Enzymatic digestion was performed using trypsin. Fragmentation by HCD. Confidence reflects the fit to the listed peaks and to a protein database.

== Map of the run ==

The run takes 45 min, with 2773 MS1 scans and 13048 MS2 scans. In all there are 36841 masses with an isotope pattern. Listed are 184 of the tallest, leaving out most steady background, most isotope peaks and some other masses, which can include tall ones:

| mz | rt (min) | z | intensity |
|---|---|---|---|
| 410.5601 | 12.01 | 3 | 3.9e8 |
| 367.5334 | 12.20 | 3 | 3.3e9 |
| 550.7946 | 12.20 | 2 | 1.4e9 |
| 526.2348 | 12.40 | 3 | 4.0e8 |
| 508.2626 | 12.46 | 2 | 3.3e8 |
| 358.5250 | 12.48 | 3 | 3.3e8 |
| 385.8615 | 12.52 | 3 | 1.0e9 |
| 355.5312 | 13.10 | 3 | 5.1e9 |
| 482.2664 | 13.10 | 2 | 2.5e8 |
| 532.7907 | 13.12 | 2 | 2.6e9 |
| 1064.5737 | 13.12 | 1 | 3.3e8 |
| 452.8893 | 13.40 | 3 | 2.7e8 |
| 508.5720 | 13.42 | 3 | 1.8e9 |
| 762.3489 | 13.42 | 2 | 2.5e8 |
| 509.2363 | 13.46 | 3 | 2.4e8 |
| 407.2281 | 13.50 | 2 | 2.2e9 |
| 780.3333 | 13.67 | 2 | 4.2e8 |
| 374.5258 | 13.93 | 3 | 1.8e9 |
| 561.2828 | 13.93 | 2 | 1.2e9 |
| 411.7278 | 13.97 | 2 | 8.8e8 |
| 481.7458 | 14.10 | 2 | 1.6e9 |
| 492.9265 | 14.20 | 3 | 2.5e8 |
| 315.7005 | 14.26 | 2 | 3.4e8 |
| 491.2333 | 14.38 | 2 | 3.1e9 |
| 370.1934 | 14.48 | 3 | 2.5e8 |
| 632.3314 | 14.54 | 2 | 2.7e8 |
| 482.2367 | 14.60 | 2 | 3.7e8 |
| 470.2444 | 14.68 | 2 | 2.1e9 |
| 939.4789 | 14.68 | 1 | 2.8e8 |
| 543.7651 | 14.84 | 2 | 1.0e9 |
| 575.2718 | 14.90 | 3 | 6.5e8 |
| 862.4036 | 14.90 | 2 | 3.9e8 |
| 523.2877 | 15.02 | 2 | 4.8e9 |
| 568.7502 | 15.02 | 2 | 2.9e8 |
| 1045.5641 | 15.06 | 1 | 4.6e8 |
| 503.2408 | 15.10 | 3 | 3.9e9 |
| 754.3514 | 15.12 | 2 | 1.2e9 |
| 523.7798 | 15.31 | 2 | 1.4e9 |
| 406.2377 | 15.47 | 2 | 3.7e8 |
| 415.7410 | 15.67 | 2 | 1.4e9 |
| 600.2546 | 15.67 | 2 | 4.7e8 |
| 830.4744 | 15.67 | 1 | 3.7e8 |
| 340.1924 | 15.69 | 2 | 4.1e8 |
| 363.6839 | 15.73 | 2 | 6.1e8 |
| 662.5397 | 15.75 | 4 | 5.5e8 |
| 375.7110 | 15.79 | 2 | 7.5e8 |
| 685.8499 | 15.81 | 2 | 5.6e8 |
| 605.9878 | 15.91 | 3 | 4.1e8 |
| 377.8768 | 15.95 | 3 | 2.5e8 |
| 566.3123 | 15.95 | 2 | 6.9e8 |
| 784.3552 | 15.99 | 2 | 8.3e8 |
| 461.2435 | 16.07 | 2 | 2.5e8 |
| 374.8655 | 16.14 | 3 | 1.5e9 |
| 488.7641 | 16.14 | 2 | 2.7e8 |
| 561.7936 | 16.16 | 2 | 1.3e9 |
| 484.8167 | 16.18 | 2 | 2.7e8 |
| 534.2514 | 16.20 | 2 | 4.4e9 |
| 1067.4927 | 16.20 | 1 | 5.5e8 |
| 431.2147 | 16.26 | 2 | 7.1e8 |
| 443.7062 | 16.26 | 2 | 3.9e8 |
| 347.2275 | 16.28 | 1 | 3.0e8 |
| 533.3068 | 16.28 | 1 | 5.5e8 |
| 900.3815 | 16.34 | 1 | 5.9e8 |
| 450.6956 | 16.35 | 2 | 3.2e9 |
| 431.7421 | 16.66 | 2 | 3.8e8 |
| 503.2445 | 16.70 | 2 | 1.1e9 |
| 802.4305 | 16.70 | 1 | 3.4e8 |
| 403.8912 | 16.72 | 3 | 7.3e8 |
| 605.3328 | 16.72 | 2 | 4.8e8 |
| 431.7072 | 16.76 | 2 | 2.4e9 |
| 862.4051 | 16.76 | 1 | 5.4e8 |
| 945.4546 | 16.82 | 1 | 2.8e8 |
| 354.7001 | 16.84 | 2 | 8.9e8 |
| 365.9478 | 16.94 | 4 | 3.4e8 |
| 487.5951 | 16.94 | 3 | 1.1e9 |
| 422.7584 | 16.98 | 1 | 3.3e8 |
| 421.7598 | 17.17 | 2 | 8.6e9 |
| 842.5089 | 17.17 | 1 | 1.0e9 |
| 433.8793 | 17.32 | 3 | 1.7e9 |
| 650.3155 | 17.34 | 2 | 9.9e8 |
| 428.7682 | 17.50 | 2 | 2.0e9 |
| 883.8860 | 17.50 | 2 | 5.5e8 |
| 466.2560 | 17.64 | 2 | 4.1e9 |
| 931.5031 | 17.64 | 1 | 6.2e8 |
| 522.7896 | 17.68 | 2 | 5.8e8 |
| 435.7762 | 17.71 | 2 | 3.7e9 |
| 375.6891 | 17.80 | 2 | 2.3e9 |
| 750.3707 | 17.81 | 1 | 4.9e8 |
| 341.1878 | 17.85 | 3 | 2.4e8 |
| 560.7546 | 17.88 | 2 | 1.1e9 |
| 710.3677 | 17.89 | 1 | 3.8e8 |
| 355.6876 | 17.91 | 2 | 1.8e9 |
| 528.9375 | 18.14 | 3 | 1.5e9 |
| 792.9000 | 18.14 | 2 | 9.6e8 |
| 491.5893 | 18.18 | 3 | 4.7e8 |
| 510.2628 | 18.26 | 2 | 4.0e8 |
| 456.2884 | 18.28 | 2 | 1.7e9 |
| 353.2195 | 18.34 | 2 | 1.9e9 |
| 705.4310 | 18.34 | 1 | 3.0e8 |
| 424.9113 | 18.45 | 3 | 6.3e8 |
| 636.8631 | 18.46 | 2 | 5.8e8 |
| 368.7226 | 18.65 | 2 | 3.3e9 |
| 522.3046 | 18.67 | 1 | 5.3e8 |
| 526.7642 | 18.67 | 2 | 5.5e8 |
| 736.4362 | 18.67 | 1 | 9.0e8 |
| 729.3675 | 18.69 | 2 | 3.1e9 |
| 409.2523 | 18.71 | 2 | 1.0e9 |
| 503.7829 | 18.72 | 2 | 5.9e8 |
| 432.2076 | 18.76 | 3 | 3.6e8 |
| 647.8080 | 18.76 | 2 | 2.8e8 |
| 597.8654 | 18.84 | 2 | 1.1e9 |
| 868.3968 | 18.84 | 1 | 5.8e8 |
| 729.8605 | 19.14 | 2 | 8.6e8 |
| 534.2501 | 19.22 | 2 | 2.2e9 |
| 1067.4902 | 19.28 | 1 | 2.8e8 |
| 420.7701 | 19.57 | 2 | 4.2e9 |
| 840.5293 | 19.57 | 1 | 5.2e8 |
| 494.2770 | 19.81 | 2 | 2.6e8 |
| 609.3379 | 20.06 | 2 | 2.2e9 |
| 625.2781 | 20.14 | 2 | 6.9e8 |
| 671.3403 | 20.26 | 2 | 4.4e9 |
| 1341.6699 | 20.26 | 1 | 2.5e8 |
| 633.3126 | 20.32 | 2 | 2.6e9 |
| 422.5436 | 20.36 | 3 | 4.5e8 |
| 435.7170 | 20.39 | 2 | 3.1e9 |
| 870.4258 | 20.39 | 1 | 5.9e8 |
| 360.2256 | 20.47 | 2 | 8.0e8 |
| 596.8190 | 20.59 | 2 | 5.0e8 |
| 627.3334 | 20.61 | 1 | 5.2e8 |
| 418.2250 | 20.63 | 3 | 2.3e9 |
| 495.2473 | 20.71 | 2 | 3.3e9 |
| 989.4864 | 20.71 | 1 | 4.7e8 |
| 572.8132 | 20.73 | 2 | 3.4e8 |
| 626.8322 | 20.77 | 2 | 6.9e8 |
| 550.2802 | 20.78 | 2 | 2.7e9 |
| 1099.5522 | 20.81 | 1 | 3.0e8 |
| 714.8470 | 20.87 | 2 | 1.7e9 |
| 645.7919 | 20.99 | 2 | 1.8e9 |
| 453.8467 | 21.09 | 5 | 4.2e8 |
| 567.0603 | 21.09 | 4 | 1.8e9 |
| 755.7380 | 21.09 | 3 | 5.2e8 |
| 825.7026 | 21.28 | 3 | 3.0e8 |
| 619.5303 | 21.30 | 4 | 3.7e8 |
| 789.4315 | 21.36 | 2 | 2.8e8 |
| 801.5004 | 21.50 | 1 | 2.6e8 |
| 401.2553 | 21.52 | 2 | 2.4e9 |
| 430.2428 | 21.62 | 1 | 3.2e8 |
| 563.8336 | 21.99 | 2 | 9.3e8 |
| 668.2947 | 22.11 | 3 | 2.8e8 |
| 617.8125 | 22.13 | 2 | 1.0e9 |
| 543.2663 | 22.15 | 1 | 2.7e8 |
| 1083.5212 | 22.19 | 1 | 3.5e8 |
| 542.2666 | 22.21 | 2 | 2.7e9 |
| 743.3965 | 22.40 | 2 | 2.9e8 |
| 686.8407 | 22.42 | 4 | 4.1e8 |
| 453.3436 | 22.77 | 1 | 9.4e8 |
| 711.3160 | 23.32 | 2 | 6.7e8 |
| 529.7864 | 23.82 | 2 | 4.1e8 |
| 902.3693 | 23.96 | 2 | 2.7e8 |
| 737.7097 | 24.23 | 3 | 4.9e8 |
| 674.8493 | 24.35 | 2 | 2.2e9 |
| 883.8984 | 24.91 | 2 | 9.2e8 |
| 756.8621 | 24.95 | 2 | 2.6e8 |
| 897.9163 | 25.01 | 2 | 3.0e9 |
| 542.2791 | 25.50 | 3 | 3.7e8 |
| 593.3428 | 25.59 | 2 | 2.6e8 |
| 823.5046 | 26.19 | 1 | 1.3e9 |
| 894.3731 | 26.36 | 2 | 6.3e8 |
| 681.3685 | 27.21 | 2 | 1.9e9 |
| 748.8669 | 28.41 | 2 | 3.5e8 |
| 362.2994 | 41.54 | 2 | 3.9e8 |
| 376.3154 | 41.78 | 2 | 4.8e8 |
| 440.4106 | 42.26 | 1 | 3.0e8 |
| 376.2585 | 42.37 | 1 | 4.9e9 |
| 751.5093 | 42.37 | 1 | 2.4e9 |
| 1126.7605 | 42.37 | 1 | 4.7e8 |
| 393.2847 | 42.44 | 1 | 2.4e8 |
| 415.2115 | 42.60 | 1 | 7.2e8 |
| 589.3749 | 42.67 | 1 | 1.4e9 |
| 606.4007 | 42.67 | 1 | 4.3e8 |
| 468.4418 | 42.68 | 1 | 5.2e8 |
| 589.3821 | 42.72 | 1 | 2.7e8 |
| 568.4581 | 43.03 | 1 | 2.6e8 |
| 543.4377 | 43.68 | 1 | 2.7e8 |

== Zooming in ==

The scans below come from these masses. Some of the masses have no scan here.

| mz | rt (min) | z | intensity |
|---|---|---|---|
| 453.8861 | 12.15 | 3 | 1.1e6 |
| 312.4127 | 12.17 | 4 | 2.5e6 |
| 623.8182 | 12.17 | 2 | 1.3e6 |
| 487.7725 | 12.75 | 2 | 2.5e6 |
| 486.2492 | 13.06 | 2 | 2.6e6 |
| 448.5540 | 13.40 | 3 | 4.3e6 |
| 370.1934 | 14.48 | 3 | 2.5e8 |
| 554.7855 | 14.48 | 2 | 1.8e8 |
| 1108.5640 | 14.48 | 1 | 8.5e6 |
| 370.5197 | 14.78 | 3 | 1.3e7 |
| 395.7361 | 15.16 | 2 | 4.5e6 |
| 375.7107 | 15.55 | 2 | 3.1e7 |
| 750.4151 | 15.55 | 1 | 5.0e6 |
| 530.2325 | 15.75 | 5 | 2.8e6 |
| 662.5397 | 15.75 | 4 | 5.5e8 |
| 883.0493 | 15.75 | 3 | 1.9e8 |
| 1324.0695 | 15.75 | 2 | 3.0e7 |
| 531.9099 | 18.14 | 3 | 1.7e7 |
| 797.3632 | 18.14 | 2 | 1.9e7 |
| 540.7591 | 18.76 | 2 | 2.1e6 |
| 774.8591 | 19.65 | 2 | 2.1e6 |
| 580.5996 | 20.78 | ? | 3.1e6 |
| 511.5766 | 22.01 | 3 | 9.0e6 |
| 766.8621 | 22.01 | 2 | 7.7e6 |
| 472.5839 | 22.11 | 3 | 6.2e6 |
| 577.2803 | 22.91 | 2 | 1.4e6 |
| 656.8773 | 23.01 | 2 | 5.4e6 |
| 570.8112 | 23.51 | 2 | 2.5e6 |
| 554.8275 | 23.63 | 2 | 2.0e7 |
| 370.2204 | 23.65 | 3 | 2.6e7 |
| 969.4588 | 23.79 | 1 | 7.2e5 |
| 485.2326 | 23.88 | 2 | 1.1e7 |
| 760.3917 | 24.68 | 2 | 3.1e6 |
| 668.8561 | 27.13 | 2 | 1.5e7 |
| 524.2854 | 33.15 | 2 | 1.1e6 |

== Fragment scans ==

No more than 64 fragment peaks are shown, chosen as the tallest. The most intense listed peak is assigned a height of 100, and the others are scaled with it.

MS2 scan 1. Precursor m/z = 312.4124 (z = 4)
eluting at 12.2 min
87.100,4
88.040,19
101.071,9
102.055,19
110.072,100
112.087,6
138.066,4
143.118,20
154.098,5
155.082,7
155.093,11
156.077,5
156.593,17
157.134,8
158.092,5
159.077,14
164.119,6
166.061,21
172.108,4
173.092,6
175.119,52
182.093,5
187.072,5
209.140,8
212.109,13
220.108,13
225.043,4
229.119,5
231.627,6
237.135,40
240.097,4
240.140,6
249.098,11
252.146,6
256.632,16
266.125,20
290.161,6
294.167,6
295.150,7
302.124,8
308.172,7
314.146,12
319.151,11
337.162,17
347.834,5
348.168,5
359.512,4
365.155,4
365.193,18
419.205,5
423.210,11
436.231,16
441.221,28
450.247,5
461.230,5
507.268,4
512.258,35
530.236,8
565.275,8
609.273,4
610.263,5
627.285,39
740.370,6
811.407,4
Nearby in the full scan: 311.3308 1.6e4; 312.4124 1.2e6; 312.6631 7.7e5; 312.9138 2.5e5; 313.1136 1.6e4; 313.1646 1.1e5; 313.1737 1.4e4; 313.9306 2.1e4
Assigned peaks: immonium D 88.04, immonium Q 101.07, immonium E 102.06, immonium H 110.07, immonium R-NH3 112.09, a2 143.12, y2++ 156.59, y1-NH3 158.09, internal DA-CO 159.08, y1 175.12, internal DA 187.07, internal VH-CO 209.14, y3-H2O++ 212.11, internal LD 229.12, internal VH 237.14, y4++ 256.63, internal HQ 266.13, b3-H2O 290.16, y2-H2O 294.17, y2-NH3 295.15, b3 308.17, y5++ 314.15, internal HQA 337.16, y9+++ 359.51, internal VHQ 365.19, b4-NH3 419.21, y3-H2O 423.21, b4 436.23, y3 441.22, internal HQAL 450.25, y8-H2O++ 461.23, b5 507.27, y4 512.26, y5-H2O 609.27, y5-NH3 610.26, y5 627.29, y6 740.37, y7 811.41
Hits:
- AVHQALDAEHR: very strong

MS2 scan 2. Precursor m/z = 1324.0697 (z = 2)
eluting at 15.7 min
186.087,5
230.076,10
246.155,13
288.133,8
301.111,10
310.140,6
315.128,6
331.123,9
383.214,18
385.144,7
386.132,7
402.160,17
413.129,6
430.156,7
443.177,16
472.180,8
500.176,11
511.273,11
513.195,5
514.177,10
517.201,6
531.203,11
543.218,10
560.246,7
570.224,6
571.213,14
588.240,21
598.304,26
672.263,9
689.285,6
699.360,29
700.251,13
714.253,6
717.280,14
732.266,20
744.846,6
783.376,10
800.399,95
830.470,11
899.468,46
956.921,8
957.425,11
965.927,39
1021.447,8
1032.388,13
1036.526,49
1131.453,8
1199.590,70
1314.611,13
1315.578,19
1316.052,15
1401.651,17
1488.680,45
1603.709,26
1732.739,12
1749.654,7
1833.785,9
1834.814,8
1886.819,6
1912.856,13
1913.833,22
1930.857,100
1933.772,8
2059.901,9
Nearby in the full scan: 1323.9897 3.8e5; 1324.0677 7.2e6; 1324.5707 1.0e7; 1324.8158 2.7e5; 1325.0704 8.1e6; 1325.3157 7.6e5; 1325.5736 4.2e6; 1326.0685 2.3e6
Assigned peaks: internal NA 186.09, internal DN 230.08, y2 246.16, b2 288.13, internal DNA 301.11, internal NAE 315.13, internal TDN 331.12, y3 383.21, internal TDNA 402.16, internal DNAE 430.16, internal PTED 443.18, b4-NH3 500.18, y4 511.27, b4 517.20, a5 560.25, b5-H2O 570.22, b5-NH3 571.21, b5 588.24, y5 598.30, a6 689.29, y6 699.36, b6-NH3 700.25, b6 717.28, y13++ 744.85, y7-NH3 783.38, y7 800.40, y8 899.47, y17-H2O++ 956.92, y17-NH3++ 957.43, y17++ 965.93, y18-H2O++ 1021.45, y9 1036.53, y10 1199.59, y11 1314.61, y12 1401.65, y13 1488.68, y14 1603.71, y15 1732.74, y16 1833.79, y17-H2O 1912.86, y17-NH3 1913.83, y17 1930.86, y18 2059.90
Hits:
- WTDNAEPTEDSSDYHVTTSQHAR: very strong

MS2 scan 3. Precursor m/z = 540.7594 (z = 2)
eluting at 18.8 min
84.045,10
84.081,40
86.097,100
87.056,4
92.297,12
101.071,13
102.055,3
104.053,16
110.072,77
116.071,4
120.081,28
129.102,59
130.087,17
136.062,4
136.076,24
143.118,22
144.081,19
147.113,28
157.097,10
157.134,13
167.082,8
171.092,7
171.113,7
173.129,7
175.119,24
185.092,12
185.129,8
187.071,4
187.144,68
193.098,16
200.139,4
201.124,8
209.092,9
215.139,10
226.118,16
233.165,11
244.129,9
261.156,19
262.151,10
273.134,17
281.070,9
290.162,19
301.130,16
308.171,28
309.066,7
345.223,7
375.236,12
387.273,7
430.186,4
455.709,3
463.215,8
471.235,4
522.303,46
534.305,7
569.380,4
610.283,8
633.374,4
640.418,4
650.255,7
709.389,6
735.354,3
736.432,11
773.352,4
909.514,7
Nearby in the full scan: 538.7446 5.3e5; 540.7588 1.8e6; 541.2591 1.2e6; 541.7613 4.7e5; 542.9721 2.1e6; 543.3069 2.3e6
Assigned peaks: immonium K-NH3 84.08, immonium L/I 86.10, immonium N 87.06, immonium H 110.07, immonium F 120.08, y1-H2O 129.10, y1-NH3 130.09, immonium Y 136.08, a2 143.12, y1 147.11, b2 171.11, y2-NH3 244.13, y2 261.16, internal HY-CO 273.13, b3-H2O 290.16, internal HY 301.13, b3 308.17, y7++ 455.71, y4 463.22, b4 471.24, y5 610.28, y6 773.35
Hits:
- GLHYFSDNK: very strong

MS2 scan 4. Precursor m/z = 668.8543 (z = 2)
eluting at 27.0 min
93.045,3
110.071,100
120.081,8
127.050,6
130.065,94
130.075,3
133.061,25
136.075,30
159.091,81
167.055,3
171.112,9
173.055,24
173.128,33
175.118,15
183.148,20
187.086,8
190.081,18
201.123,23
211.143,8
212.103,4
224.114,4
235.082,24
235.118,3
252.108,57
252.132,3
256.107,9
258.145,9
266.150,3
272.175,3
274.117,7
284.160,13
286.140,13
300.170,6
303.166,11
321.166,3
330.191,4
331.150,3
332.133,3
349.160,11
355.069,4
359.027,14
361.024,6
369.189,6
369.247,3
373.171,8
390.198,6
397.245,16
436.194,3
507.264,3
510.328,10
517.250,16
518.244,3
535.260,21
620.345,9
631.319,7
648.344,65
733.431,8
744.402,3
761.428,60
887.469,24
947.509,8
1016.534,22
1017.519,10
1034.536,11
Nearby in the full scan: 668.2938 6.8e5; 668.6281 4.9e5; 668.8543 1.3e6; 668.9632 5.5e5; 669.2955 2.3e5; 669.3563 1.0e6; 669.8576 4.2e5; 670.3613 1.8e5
Assigned peaks: immonium H 110.07, y1 133.06, immonium W 159.09, internal LG 171.11, y2-NH3 173.06, internal SL-CO 173.13, y2 190.08, internal SL 201.12, a2 224.11, b2-NH3 235.08, internal HP 235.12, b2 252.11, internal WS-H2O 256.11, internal SLG 258.15, internal PSV-H2O 266.15, internal IW-CO 272.18, internal WS 274.12, internal PSV 284.16, y3-NH3 286.14, internal IW 300.17, y3 303.17, a3 321.17, b3-H2O 331.15, b3-NH3 332.13, b3 349.16, y4-NH3 373.17, y4 390.20, internal PSVI 397.25, b4 436.19, a5 507.26, internal PSVII 510.33, b5-H2O 517.25, b5 535.26, a6 620.35, b6-NH3 631.32, b6 648.34, a7 733.43, b7-NH3 744.40, b7 761.43, b8 947.51, b9-H2O 1016.53, b9-NH3 1017.52, b9 1034.54
Hits:
- NHPSVIIWSLGN: very strong

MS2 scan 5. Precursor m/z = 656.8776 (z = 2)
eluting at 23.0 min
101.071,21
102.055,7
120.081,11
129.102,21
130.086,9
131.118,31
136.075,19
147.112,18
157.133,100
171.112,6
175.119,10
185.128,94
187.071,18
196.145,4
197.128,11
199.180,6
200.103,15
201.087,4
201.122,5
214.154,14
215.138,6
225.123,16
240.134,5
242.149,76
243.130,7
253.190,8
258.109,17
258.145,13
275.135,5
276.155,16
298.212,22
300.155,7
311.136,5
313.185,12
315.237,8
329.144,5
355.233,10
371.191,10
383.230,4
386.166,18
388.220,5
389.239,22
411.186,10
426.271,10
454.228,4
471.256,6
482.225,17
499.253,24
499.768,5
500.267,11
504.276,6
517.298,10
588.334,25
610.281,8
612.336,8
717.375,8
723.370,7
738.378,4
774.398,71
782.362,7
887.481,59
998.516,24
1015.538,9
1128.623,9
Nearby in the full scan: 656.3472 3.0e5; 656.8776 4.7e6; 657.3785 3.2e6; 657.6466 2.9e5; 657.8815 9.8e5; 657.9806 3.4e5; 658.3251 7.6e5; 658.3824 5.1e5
Assigned peaks: immonium Q 101.07, immonium E 102.06, y1-H2O 129.10, y1-NH3 130.09, y1 147.11, a2 157.13, internal LG 171.11, b2 185.13, internal GE 187.07, internal AQ 200.10, internal EA 201.09, internal LQ-CO 214.15, internal LQ 242.15, internal GEA 258.11, y2-H2O 258.15, y2 276.16, b3 298.21, internal LGE 300.16, internal EAQ-H2O 311.14, internal AQI 313.19, internal EAQ 329.14, internal ILQ 355.23, internal QIE 371.19, internal GEAQ 386.17, y3 389.24, b4 426.27, y4-NH3 500.27, y4 517.30, y5 588.33, y6 717.38, y7 774.40, y8 887.48, y9-NH3 998.52, y9 1015.54, y10 1128.62
Hits:
- AILQLGEAQIEK: very strong

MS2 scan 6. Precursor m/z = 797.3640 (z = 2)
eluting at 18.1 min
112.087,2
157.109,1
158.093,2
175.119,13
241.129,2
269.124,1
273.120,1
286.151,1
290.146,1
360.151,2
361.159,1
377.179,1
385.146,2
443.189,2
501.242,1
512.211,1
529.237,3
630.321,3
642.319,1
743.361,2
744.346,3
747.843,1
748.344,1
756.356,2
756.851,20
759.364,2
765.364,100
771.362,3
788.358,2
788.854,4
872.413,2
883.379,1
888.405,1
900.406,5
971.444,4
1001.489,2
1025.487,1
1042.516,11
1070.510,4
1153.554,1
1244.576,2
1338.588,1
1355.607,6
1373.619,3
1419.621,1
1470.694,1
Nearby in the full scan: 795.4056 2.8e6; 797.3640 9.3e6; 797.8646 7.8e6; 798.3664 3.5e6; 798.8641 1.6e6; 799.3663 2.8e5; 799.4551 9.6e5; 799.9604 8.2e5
Assigned peaks: immonium R-NH3 112.09, y1-H2O 157.11, y1-NH3 158.09, y1 175.12, b2-NH3 269.12, y2-NH3 273.12, b2 286.15, y2 290.15, y3-NH3 360.15, y3 377.18, a4 501.24, b4-NH3 512.21, b4 529.24, y6-CH4SO 630.32, b5 642.32, y7-CH4SO 759.36, parent-CH4SO++ 765.36, b6 771.36, parent-H2O++ 788.36, parent-NH3++ 788.85, a7 872.41, b7-NH3 883.38, y8-CH4SO 888.41, b7 900.41, b8 971.44, y9-CH4SO 1001.49, a9 1042.52, b9 1070.51, b10-CH4SO 1153.55, y11-CH4SO 1244.58, b12-CH4SO 1355.61, y12-CH4SO 1373.62
Hits:
- RENELEEAVM[+15.9949]SDR: very strong

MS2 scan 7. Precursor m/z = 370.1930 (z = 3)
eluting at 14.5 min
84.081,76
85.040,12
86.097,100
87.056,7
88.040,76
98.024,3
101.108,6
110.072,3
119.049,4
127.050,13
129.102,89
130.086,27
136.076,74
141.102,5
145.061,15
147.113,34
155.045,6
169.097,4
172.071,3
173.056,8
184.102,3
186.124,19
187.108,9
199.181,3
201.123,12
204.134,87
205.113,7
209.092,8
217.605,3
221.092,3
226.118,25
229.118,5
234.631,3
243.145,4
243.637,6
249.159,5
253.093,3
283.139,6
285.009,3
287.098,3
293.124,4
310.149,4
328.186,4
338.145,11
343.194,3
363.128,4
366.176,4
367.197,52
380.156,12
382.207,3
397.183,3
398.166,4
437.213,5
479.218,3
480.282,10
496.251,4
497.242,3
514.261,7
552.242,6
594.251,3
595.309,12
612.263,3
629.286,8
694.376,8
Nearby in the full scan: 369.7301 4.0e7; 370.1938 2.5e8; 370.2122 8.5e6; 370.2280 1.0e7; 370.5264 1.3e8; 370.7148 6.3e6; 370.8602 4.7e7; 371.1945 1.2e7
Assigned peaks: immonium K-NH3 84.08, immonium L/I 86.10, immonium N 87.06, a1 88.04, immonium K 101.11, y1-H2O 129.10, y1-NH3 130.09, immonium Y 136.08, a2 145.06, y1 147.11, b2-H2O 155.05, internal GN 172.07, b2 173.06, y3++ 184.10, y2-H2O 186.12, y2-NH3 187.11, internal DL-CO 201.12, y2 204.13, internal YG 221.09, internal DL 229.12, internal NK 243.15, b3 287.10, internal VDL 328.19, internal KVD 343.19, y3 367.20, b4-H2O 397.18, b4-NH3 398.17, y4 480.28, b5-H2O 496.25, b5 514.26, y5 595.31, b6-NH3 612.26, b6 629.29, y6 694.38
Hits:
- DGNKVDLYGK: very strong

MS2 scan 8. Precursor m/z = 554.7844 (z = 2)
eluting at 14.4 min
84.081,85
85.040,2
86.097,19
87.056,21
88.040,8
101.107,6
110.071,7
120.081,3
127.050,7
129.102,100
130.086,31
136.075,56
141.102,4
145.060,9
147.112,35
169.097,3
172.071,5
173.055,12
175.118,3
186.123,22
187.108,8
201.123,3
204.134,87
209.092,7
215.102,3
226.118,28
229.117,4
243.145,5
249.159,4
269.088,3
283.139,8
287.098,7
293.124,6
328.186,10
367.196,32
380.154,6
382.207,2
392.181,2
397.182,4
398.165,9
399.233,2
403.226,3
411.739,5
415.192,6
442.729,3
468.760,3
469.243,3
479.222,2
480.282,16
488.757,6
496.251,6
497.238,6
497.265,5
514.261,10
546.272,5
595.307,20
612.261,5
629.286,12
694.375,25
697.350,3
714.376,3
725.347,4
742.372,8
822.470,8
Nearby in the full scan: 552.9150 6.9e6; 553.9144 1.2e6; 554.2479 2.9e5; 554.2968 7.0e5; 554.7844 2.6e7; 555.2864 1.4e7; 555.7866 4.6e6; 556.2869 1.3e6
The same neutral mass as scan 7, at another charge and at about the same time. The peaks in common include that scan's b5, b6, y1, y2, y3, y4, y5 and y6.
Assigned peaks: immonium K-NH3 84.08, immonium L/I 86.10, immonium N 87.06, a1 88.04, immonium K 101.11, y1-H2O 129.10, y1-NH3 130.09, immonium Y 136.08, a2 145.06, y1 147.11, internal GN 172.07, b2 173.06, y2-H2O 186.12, y2-NH3 187.11, internal DL-CO 201.12, y2 204.13, internal VD 215.10, internal DL 229.12, internal NK 243.15, b3-H2O 269.09, b3 287.10, internal VDL 328.19, y3 367.20, internal DLY 392.18, b4-H2O 397.18, b4-NH3 398.17, internal GNKV 399.23, y7-NH3++ 403.23, y7++ 411.74, b4 415.19, y8++ 468.76, y4 480.28, y9-NH3++ 488.76, b5-H2O 496.25, b5-NH3 497.24, y9++ 497.27, b5 514.26, parent-NH3++ 546.27, y5 595.31, b6-NH3 612.26, b6 629.29, y6 694.38, a7 714.38, b7-NH3 725.35, b7 742.37, y7 822.47
Hits:
- DGNKVDLYGK: very strong

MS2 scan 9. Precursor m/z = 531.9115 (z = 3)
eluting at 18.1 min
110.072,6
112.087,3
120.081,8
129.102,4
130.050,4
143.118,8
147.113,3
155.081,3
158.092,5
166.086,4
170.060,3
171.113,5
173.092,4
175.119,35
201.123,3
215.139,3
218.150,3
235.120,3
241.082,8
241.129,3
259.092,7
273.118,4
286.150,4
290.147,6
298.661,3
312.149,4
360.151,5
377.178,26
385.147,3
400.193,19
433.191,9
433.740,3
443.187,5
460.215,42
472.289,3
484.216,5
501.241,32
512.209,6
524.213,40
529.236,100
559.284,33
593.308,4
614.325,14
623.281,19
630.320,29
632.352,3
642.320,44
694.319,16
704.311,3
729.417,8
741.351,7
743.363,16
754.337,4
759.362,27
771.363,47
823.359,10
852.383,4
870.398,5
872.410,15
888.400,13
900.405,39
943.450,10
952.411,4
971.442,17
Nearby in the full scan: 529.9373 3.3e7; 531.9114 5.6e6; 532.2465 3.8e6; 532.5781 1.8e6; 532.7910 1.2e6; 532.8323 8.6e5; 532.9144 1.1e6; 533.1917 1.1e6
Same neutral mass as scan 6, at another charge and at about the same time. Recurring here: that scan's b4, b5, b6, b7, b8, y1, y2 and y3.
Assigned peaks: immonium R-NH3 112.09, internal AV-CO 143.12, y1-NH3 158.09, internal AV 171.11, y1 175.12, internal EE-H2O 241.08, internal EE 259.09, y2-NH3 273.12, b2 286.15, y2 290.15, y3-NH3 360.15, y3 377.18, b3 400.19, y4-CH4SO 460.22, a4 501.24, b4-NH3 512.21, y4 524.21, b4 529.24, y5-CH4SO 559.28, a5 614.33, y5 623.28, y6-CH4SO 630.32, b5 642.32, y6 694.32, a6 743.36, b6-NH3 754.34, y7-CH4SO 759.36, b6 771.36, y7 823.36, a7 872.41, y8-CH4SO 888.40, b7 900.41, a8 943.45, y8 952.41, b8 971.44
Hits:
- RENELEEAVM[+15.9949]SDR: very strong

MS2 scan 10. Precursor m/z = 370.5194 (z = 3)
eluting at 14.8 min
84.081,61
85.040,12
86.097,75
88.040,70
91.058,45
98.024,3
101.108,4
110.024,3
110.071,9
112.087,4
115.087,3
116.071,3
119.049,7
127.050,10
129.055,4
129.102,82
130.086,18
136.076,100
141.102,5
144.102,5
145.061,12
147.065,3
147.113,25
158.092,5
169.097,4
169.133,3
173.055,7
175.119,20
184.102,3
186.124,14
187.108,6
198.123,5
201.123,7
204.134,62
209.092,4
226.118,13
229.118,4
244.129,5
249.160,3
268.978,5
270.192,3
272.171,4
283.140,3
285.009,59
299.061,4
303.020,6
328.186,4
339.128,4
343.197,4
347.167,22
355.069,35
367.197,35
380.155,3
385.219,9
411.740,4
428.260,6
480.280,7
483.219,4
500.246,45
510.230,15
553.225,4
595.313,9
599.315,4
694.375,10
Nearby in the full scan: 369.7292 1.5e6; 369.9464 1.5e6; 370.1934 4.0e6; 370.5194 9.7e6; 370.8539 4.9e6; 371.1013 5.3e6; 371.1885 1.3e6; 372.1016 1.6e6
Relative to scan 7, the neutral mass is about 0.98 Da heavier. Recurring here: scan 7's b2, y1, y2, y3, y3++, y4, y5 and y6.
Assigned peaks: immonium K-NH3 84.08, immonium L/I 86.10, a1 88.04, immonium K 101.11, y1-H2O 129.10, y1-NH3 130.09, immonium Y 136.08, a2 145.06, y1 147.11, b2 173.06, y3++ 184.10, y2-H2O 186.12, y2-NH3 187.11, internal DL-CO 201.12, y2 204.13, internal DL 229.12, internal N[+0.9840]K 244.13, internal VDL 328.19, internal N[+0.9840]KV 343.20, y3 367.20, y7++ 411.74, y4 480.28, y5 595.31, y6 694.38
Hits:
- DGN[+0.9840]KVDLYGK: very strong

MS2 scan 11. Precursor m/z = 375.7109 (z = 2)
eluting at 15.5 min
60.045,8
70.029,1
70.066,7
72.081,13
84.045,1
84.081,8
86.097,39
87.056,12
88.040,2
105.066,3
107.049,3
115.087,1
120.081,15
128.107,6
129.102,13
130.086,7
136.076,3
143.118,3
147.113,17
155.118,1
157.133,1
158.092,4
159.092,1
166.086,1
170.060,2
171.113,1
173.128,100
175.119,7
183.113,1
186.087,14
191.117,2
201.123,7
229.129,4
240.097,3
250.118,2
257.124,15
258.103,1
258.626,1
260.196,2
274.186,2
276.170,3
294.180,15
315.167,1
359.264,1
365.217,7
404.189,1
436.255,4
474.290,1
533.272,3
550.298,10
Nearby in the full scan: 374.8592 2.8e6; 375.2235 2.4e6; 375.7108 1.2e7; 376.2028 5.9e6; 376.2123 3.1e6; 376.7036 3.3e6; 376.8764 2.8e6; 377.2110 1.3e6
Assigned peaks: a1 60.05, immonium K-NH3 84.08, immonium L/I 86.10, immonium N 87.06, immonium F 120.08, y1-H2O 129.10, y1-NH3 130.09, y1 147.11, internal NA-CO 158.09, a2 173.13, b2-H2O 183.11, internal NA 186.09, b2 201.12, internal NAA 257.12, y2-H2O 276.17, y2 294.18, b3 315.17, y3 365.22, y4 436.26, y5-NH3 533.27, y5 550.30
Hits:
- SINAAFK: very strong

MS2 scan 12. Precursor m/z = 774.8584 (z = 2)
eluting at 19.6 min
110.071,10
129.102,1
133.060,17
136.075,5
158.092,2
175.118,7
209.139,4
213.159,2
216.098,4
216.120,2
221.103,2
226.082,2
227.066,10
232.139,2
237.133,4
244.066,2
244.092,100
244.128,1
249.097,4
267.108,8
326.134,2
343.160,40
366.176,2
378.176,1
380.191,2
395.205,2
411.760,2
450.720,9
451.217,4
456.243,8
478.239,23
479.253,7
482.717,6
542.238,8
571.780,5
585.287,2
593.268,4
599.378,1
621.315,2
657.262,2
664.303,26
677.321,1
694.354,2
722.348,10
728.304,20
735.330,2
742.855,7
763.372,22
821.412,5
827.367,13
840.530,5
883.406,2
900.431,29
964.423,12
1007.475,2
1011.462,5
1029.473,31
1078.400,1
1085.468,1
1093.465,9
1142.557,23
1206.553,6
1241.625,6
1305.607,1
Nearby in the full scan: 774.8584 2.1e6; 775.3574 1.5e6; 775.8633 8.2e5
Assigned peaks: immonium H 110.07, immonium Y 136.08, y1-NH3 158.09, y1 175.12, internal HV-CO 209.14, internal VI 213.16, a2 216.10, b2-H2O 226.08, b2-NH3 227.07, y2 232.14, internal HV 237.13, b2 244.09, internal EH-H2O 249.10, internal EH 267.11, b3-NH3 326.13, b3 343.16, internal EHV 366.18, y3-NH3 378.18, internal IEH 380.19, y3 395.21, y8-CH4SO++ 450.72, b4 456.24, y4-CH4SO 478.24, y8++ 482.72, y4 542.24, b5 585.29, y5-CH4SO 593.27, y5 657.26, y6-CH4SO 664.30, a6 694.35, b6 722.35, y6 728.30, parent-CH4SO++ 742.86, y7-CH4SO 763.37, b7 821.41, y7 827.37, y8-CH4SO 900.43, y8 964.42, b9 1007.48, y9-CH4SO 1029.47, y9 1093.47, y10-CH4SO 1142.56, y10 1206.55, y11-CH4SO 1241.63
Hits:
- DQVIEHVADM[+15.9949]YGR: very strong

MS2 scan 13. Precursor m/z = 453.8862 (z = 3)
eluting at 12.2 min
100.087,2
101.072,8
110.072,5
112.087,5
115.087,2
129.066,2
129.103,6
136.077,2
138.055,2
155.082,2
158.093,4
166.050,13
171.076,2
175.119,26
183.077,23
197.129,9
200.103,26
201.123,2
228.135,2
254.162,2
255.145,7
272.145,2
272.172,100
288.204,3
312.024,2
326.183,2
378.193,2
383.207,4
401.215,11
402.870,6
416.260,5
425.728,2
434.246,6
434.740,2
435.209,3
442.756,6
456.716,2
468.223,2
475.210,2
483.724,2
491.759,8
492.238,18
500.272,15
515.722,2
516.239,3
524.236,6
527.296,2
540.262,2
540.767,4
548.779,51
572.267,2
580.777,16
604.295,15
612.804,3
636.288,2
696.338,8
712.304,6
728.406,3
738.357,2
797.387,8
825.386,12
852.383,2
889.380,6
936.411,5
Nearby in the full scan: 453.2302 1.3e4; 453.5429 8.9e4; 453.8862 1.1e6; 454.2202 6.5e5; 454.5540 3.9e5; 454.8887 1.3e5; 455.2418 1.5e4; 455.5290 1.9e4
Assigned peaks: immonium Q 101.07, immonium R-NH3 112.09, y1-NH3 158.09, y1 175.12, b2-NH3 183.08, b2 200.10, internal LN 228.14, y2-H2O 254.16, y2-NH3 255.15, y2 272.17, y3-H2O 383.21, y3 401.22, y8-CH4SO++ 492.24, y8-NH3++ 515.72, y4 516.24, y8++ 524.24, y9-CH4SO++ 548.78, y9-NH3++ 572.27, y9++ 580.78, y10-NH3++ 636.29
Hits:
- AQLNNM[+15.9949]RDEPR: very strong

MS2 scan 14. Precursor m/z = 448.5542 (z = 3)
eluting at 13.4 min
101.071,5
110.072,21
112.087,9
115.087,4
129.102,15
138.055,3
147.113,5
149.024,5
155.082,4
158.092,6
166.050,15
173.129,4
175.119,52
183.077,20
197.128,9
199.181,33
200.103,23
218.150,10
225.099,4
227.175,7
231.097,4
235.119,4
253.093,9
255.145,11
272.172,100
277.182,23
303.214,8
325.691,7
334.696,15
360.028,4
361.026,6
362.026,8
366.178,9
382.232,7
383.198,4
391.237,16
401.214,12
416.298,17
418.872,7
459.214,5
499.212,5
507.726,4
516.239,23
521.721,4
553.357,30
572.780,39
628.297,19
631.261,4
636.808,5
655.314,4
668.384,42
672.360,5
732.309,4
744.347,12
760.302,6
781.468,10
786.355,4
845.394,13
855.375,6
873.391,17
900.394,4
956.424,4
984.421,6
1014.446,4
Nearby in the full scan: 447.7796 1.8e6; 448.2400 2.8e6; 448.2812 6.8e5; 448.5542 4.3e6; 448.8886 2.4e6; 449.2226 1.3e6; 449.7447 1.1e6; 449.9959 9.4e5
Against scan 13, the neutral mass is about 16.00 Da lighter. Shared peaks include that scan's b2, y1, y2, y3 and y4. Shifted by that mass, divided by the ion's charge: scan 13's y9++ to 572.78.
Assigned peaks: immonium Q 101.07, immonium R-NH3 112.09, y1-NH3 158.09, y1 175.12, b2-NH3 183.08, b2 200.10, y2-NH3 255.15, y2 272.17, y3 401.21, y7++ 459.21, y4-NH3 499.21, y8-NH3++ 507.73, y4 516.24, y9++ 572.78, y10-NH3++ 628.30, y10++ 636.81, y5-NH3 655.31, y6-NH3 786.36, y7-NH3 900.39, y8-NH3 1014.45
Hits:
- AQLNNMRDEPR: very strong

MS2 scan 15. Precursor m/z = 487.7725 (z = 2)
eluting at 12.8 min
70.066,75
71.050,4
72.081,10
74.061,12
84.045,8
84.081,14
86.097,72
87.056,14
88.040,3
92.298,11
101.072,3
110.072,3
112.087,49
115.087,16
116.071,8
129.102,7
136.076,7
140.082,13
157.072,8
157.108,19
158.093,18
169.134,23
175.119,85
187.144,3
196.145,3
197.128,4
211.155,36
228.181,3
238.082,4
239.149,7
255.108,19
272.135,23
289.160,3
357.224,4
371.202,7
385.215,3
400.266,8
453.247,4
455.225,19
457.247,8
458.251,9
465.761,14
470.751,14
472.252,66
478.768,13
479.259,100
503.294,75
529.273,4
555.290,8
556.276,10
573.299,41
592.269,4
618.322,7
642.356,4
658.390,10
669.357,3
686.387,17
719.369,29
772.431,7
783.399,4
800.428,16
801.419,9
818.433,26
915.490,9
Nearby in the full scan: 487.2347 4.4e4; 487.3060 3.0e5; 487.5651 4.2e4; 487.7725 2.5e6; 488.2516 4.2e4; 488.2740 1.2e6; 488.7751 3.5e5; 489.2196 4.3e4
Assigned peaks: immonium V 72.08, immonium T 74.06, immonium L/I 86.10, immonium N 87.06, immonium D 88.04, immonium R-NH3 112.09, y1-H2O 157.11, y1-NH3 158.09, y1 175.12, a2 228.18, b2-NH3 239.15, y2-NH3 272.14, y2 289.16, b3 357.22, y3-NH3 385.22, b4-NH3 455.23, b4 472.25, parent-H2O++ 478.77, parent-NH3++ 479.26, y4 503.29, b5-H2O 555.29, b5-NH3 556.28, b5 573.30, y5 618.32, a6 658.39, b6-NH3 669.36, b6 686.39, y6 719.37, a7 772.43, b7-NH3 783.40, b7 800.43, y7-NH3 801.42, y7 818.43
Hits:
- RVTDTLNR: very strong

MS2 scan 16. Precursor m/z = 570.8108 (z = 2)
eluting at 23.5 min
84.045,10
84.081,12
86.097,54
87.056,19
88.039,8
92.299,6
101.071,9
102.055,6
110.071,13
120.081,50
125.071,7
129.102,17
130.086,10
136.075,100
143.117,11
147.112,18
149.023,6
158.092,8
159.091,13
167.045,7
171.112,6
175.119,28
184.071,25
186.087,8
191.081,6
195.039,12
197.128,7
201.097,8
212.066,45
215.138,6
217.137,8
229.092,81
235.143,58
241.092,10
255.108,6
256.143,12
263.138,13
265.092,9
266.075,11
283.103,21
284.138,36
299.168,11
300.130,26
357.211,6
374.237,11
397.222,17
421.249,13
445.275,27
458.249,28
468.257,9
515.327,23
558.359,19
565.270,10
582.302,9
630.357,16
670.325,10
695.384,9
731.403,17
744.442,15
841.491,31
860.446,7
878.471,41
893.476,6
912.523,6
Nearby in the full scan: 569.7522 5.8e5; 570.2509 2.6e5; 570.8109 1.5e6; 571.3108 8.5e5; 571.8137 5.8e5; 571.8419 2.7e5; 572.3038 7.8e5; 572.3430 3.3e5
Assigned peaks: immonium K-NH3 84.08, immonium L/I 86.10, a1 87.06, y1-H2O 129.10, y1-NH3 130.09, y1 147.11, immonium W 159.09, a2 201.10, b2-NH3 212.07, b2 229.09, b3-NH3 283.10, internal LAN 299.17, b3 300.13, y3-NH3 357.21, y3 374.24, internal PWL 397.22, y7++ 421.25, y4 445.28, internal APWL 468.26, y5 558.36, internal PWLAN 582.30, internal PWLANI 695.38, y6 744.44, y7 841.49, y8 912.52
Hits:
- NNAPWLANIK: very strong

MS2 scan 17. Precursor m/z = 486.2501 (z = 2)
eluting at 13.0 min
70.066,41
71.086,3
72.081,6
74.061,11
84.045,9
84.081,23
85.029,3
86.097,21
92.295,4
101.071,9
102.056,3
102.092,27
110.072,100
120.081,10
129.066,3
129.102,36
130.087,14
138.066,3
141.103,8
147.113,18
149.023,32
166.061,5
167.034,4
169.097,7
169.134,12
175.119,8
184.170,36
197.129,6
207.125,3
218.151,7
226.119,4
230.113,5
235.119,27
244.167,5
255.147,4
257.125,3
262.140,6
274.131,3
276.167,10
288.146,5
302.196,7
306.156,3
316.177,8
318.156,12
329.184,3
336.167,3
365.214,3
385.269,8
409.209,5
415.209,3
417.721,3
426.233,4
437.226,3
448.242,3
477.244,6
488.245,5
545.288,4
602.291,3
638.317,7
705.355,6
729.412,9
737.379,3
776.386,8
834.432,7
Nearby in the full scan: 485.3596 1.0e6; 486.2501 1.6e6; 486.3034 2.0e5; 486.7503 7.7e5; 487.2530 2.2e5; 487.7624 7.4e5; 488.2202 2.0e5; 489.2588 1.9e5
Assigned peaks: immonium P 70.07, immonium V 72.08, immonium T 74.06, immonium Q-NH3 84.05, immonium K-NH3 84.08, immonium Q 101.07, immonium H 110.07, immonium F 120.08, y1-H2O 129.10, y1-NH3 130.09, y1 147.11, a2 207.13, b2 235.12, y2 262.14, b3-H2O 316.18, internal VTQ 329.18, y3 409.21, y7++ 417.72, internal PVTQ 426.23, parent-H2O++ 477.24, b5-H2O 545.29, y5 638.32, y6 737.38, y7 834.43
Hits:
- HPVTQFDK: very strong

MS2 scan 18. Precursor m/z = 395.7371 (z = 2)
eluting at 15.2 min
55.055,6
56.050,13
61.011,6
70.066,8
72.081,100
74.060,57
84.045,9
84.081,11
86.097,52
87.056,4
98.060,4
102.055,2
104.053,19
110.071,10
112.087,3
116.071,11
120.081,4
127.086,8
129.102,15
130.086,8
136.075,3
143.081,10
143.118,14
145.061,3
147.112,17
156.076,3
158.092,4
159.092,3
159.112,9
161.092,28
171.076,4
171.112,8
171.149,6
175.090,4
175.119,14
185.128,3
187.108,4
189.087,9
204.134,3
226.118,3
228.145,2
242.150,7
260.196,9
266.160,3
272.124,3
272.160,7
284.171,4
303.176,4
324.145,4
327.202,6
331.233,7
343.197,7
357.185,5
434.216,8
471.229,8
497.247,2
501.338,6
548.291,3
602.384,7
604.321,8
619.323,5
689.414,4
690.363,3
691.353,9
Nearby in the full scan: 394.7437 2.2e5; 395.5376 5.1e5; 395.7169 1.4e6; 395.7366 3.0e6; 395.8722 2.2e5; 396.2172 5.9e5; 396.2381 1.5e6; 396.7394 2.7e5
Assigned peaks: a1 74.06, immonium K-NH3 84.08, immonium L/I 86.10, y1-H2O 129.10, y1-NH3 130.09, y1 147.11, a2 161.09, b2-H2O 171.08, b2 189.09, internal GLA 242.15, y2 260.20, b3-H2O 272.12, internal TGL 272.16, y3 331.23, internal TGLA 343.20, y5 501.34, y6 602.38, y7 689.41
Hits:
- TSTGLALK: very strong
Probably co-isolated: VSGIMGAR, 2+, precursor 395.71. Ions: y1 175.12, b2 187.11, y3 303.18, y4 434.22, y6 604.32, y7 691.35

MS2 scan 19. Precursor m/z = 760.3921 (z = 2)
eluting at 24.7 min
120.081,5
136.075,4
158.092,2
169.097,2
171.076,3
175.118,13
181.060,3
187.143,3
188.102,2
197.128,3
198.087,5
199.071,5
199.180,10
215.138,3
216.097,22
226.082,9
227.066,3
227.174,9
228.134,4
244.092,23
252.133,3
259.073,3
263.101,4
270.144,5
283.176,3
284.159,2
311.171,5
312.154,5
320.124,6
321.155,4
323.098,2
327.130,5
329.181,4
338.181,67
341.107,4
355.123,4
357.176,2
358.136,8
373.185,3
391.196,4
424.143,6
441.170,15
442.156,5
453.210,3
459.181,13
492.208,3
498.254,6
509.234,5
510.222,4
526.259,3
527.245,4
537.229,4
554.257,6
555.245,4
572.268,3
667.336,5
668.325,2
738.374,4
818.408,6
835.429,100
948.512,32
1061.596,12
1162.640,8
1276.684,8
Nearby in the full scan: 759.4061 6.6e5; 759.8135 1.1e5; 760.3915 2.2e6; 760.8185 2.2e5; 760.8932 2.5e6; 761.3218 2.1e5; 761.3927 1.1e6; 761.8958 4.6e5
Assigned peaks: immonium Y 136.08, y1-NH3 158.09, internal PA 169.10, y1 175.12, internal TL-CO 187.14, internal TL-H2O 197.13, internal LL-CO 199.18, internal TL 215.14, a2 216.10, b2-H2O 226.08, b2-NH3 227.07, internal LL 227.17, b2 244.09, internal PAT-H2O 252.13, internal PAT 270.14, internal NTL-H2O 311.17, y2-NH3 321.16, internal NTL 329.18, y2 338.18, b3-NH3 341.11, b3 358.14, b4-H2O 441.17, b4-NH3 442.16, y3 453.21, b4 459.18, internal PATLD 498.25, b5-H2O 554.26, b5-NH3 555.25, b5 572.27, y5 667.34, b6-NH3 668.33, y6 738.37, y7-NH3 818.41, y7 835.43, y8 948.51, y9 1061.60, y10 1162.64, y11 1276.68
Hits:
- NENTLLPATLDYR: very strong

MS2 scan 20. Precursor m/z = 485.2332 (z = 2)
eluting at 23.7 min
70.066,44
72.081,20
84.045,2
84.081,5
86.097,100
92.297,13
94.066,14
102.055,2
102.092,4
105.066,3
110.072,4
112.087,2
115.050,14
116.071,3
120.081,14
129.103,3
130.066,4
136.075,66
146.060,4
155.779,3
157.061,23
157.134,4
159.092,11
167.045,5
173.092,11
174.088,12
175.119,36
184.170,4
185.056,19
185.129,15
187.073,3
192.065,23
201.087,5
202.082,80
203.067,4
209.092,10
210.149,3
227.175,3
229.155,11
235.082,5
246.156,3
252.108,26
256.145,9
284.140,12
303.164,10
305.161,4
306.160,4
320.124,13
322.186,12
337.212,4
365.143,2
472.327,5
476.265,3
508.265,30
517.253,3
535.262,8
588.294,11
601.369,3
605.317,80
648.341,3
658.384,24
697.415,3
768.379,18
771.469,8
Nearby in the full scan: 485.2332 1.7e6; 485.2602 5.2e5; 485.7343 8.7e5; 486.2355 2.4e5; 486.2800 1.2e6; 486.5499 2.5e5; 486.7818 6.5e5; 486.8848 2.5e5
Assigned peaks: immonium P 70.07, immonium R-NH3 112.09, immonium F 120.08, immonium Y 136.08, immonium W 159.09, a2 174.09, y1 175.12, b2-NH3 185.06, b2 202.08, internal PW-CO 256.15, internal PW 284.14, y4++ 303.16, y2-NH3 305.16, y2 322.19, b3 365.14, y3 508.27, y4-NH3 588.29, y4 605.32, y5 768.38
Hits:
- SNYPWFR: very strong

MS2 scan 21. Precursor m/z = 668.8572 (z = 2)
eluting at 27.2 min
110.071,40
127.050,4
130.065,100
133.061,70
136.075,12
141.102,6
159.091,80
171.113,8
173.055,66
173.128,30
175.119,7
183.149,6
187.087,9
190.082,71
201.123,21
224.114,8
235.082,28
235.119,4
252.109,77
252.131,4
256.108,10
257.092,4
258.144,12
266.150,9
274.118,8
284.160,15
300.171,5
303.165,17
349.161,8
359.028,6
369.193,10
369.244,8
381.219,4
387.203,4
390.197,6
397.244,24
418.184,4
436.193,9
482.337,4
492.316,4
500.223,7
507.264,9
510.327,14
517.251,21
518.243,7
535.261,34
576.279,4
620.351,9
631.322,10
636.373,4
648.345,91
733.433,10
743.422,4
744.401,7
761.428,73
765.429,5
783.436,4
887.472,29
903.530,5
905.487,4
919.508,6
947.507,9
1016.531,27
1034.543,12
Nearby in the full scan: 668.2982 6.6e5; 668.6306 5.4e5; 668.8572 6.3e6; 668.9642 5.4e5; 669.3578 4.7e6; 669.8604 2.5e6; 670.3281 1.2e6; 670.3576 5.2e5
Same precursor as scan 4 and at about the same time. Recurring here: scan 4's b6, b7, b8, b9, y1, y2, y3 and y4.
Assigned peaks: immonium H 110.07, y1 133.06, immonium W 159.09, internal LG 171.11, y2-NH3 173.06, internal SL-CO 173.13, y2 190.08, internal SL 201.12, a2 224.11, b2-NH3 235.08, internal HP 235.12, b2 252.11, internal WS-H2O 256.11, internal SLG 258.14, internal PSV-H2O 266.15, internal WS 274.12, internal PSV 284.16, internal IW 300.17, y3 303.17, b3 349.16, internal IWS-H2O 369.19, b7++ 381.22, internal IWS 387.20, y4 390.20, internal PSVI 397.24, b4-H2O 418.18, b4 436.19, a5 507.26, internal PSVII 510.33, b5-H2O 517.25, b5 535.26, y5 576.28, a6 620.35, b6-NH3 631.32, b6 648.35, a7 733.43, b7-H2O 743.42, b7-NH3 744.40, b7 761.43, a8 919.51, b8 947.51, b9-H2O 1016.53, b9 1034.54
Hits:
- NHPSVIIWSLGN: very strong

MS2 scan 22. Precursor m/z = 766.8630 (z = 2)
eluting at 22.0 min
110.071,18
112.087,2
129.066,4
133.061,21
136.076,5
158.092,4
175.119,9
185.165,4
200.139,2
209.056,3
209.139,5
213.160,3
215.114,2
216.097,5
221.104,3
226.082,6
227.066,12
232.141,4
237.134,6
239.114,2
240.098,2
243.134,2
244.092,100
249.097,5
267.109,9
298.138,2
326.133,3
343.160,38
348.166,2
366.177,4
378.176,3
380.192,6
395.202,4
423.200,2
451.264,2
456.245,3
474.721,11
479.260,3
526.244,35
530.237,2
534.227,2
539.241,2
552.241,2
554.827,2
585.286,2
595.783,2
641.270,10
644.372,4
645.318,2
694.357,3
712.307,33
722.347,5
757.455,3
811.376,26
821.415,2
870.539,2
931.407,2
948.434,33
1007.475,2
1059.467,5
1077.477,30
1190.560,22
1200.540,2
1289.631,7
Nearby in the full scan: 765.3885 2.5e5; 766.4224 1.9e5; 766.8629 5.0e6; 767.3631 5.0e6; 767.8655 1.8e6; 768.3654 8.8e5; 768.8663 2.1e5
Compared with scan 12, the neutral mass is about 15.99 Da lighter. The peaks in common include scan 12's b4, b5, b6, b7, b9, y1, y2 and y3. Moved by the same mass: scan 12's y4 to 526.24, y5 to 641.27, y6 to 712.31, y7 to 811.38, y8 to 948.43.
Assigned peaks: immonium H 110.07, immonium R-NH3 112.09, immonium Y 136.08, y1-NH3 158.09, y1 175.12, internal VI-CO 185.17, internal HV-CO 209.14, internal VI 213.16, y2-NH3 215.11, a2 216.10, b2-H2O 226.08, b2-NH3 227.07, y2 232.14, internal HV 237.13, internal EH-CO 239.11, internal IE 243.13, b2 244.09, internal EH-H2O 249.10, internal EH 267.11, b3-NH3 326.13, b3 343.16, internal EHV-H2O 348.17, internal EHV 366.18, y3-NH3 378.18, internal IEH 380.19, y3 395.20, internal HVAD 423.20, b4 456.25, y8++ 474.72, internal VIEH 479.26, y4 526.24, y9-H2O++ 530.24, y9++ 539.24, b5 585.29, y10++ 595.78, y5 641.27, y11++ 645.32, y6 712.31, b6 722.35, y7 811.38, b7 821.42, y8-NH3 931.41, y8 948.43, b9 1007.48, y9-H2O 1059.47, y9 1077.48, y10 1190.56, y11 1289.63
Hits:
- DQVIEHVADMYGR: very strong

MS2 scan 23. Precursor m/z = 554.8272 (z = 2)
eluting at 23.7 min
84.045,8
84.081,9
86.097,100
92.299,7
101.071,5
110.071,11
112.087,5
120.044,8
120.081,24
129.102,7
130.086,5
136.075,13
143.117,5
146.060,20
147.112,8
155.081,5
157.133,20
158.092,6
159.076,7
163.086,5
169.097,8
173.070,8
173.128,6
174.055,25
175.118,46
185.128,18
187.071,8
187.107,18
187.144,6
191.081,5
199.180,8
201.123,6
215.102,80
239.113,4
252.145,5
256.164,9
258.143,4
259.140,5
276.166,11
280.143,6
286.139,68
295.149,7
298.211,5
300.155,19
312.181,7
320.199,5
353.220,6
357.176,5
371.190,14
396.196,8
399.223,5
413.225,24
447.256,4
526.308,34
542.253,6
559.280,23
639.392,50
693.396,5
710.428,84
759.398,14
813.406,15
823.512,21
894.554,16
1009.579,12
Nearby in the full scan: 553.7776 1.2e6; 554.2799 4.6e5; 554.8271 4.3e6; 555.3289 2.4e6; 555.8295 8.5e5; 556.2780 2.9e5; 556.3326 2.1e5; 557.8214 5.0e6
Assigned peaks: immonium L/I 86.10, immonium H 110.07, immonium R-NH3 112.09, internal AL-CO 157.13, y1-NH3 158.09, internal DA-CO 159.08, y1 175.12, internal AL 185.13, internal DA 187.07, a2 187.11, b2 215.10, internal TH 239.11, internal ALA 256.16, a3 258.14, b3 286.14, y2-NH3 295.15, internal LAL 298.21, internal DAL 300.16, y5++ 320.20, internal DALA 371.19, y3-NH3 396.20, b4 399.22, y3 413.23, y4 526.31, y5 639.39, y6-NH3 693.40, y6 710.43, y7 823.51, y8 894.55, y9 1009.58
Hits:
- VDALALITHR: very strong

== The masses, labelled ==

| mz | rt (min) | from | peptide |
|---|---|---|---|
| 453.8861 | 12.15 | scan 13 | AQLNNM[+15.9949]RDEPR |
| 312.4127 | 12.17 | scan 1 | AVHQALDAEHR |
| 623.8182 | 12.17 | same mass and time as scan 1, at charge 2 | AVHQALDAEHR |
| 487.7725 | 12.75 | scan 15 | RVTDTLNR |
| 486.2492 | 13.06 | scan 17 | HPVTQFDK |
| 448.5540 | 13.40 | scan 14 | AQLNNMRDEPR |
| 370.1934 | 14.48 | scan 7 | DGNKVDLYGK |
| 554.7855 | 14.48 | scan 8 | DGNKVDLYGK |
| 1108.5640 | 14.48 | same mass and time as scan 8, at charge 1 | DGNKVDLYGK |
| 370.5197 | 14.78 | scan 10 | DGN[+0.9840]KVDLYGK |
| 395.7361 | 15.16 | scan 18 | TSTGLALK |
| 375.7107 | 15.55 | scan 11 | SINAAFK |
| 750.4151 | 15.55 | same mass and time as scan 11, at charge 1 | SINAAFK |
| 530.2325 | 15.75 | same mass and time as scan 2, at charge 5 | WTDNAEPTEDSSDYHVTTSQHAR |
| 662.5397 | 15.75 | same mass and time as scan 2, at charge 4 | WTDNAEPTEDSSDYHVTTSQHAR |
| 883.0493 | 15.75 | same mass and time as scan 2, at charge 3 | WTDNAEPTEDSSDYHVTTSQHAR |
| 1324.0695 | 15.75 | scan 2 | WTDNAEPTEDSSDYHVTTSQHAR |
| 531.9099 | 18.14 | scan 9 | RENELEEAVM[+15.9949]SDR |
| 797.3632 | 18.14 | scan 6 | RENELEEAVM[+15.9949]SDR |
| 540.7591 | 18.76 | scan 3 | GLHYFSDNK |
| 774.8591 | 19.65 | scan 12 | DQVIEHVADM[+15.9949]YGR |
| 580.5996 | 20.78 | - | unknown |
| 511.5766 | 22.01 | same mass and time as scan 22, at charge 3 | DQVIEHVADMYGR |
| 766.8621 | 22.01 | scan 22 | DQVIEHVADMYGR |
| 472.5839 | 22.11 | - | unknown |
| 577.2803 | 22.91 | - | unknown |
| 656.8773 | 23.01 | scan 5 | AILQLGEAQIEK |
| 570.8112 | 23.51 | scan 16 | NNAPWLANIK |
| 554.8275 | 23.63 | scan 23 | VDALALITHR |
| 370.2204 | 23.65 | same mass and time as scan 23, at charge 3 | VDALALITHR |
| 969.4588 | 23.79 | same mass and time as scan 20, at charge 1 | SNYPWFR |
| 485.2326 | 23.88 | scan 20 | SNYPWFR |
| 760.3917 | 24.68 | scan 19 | NENTLLPATLDYR |
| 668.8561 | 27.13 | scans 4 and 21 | NHPSVIIWSLGN |
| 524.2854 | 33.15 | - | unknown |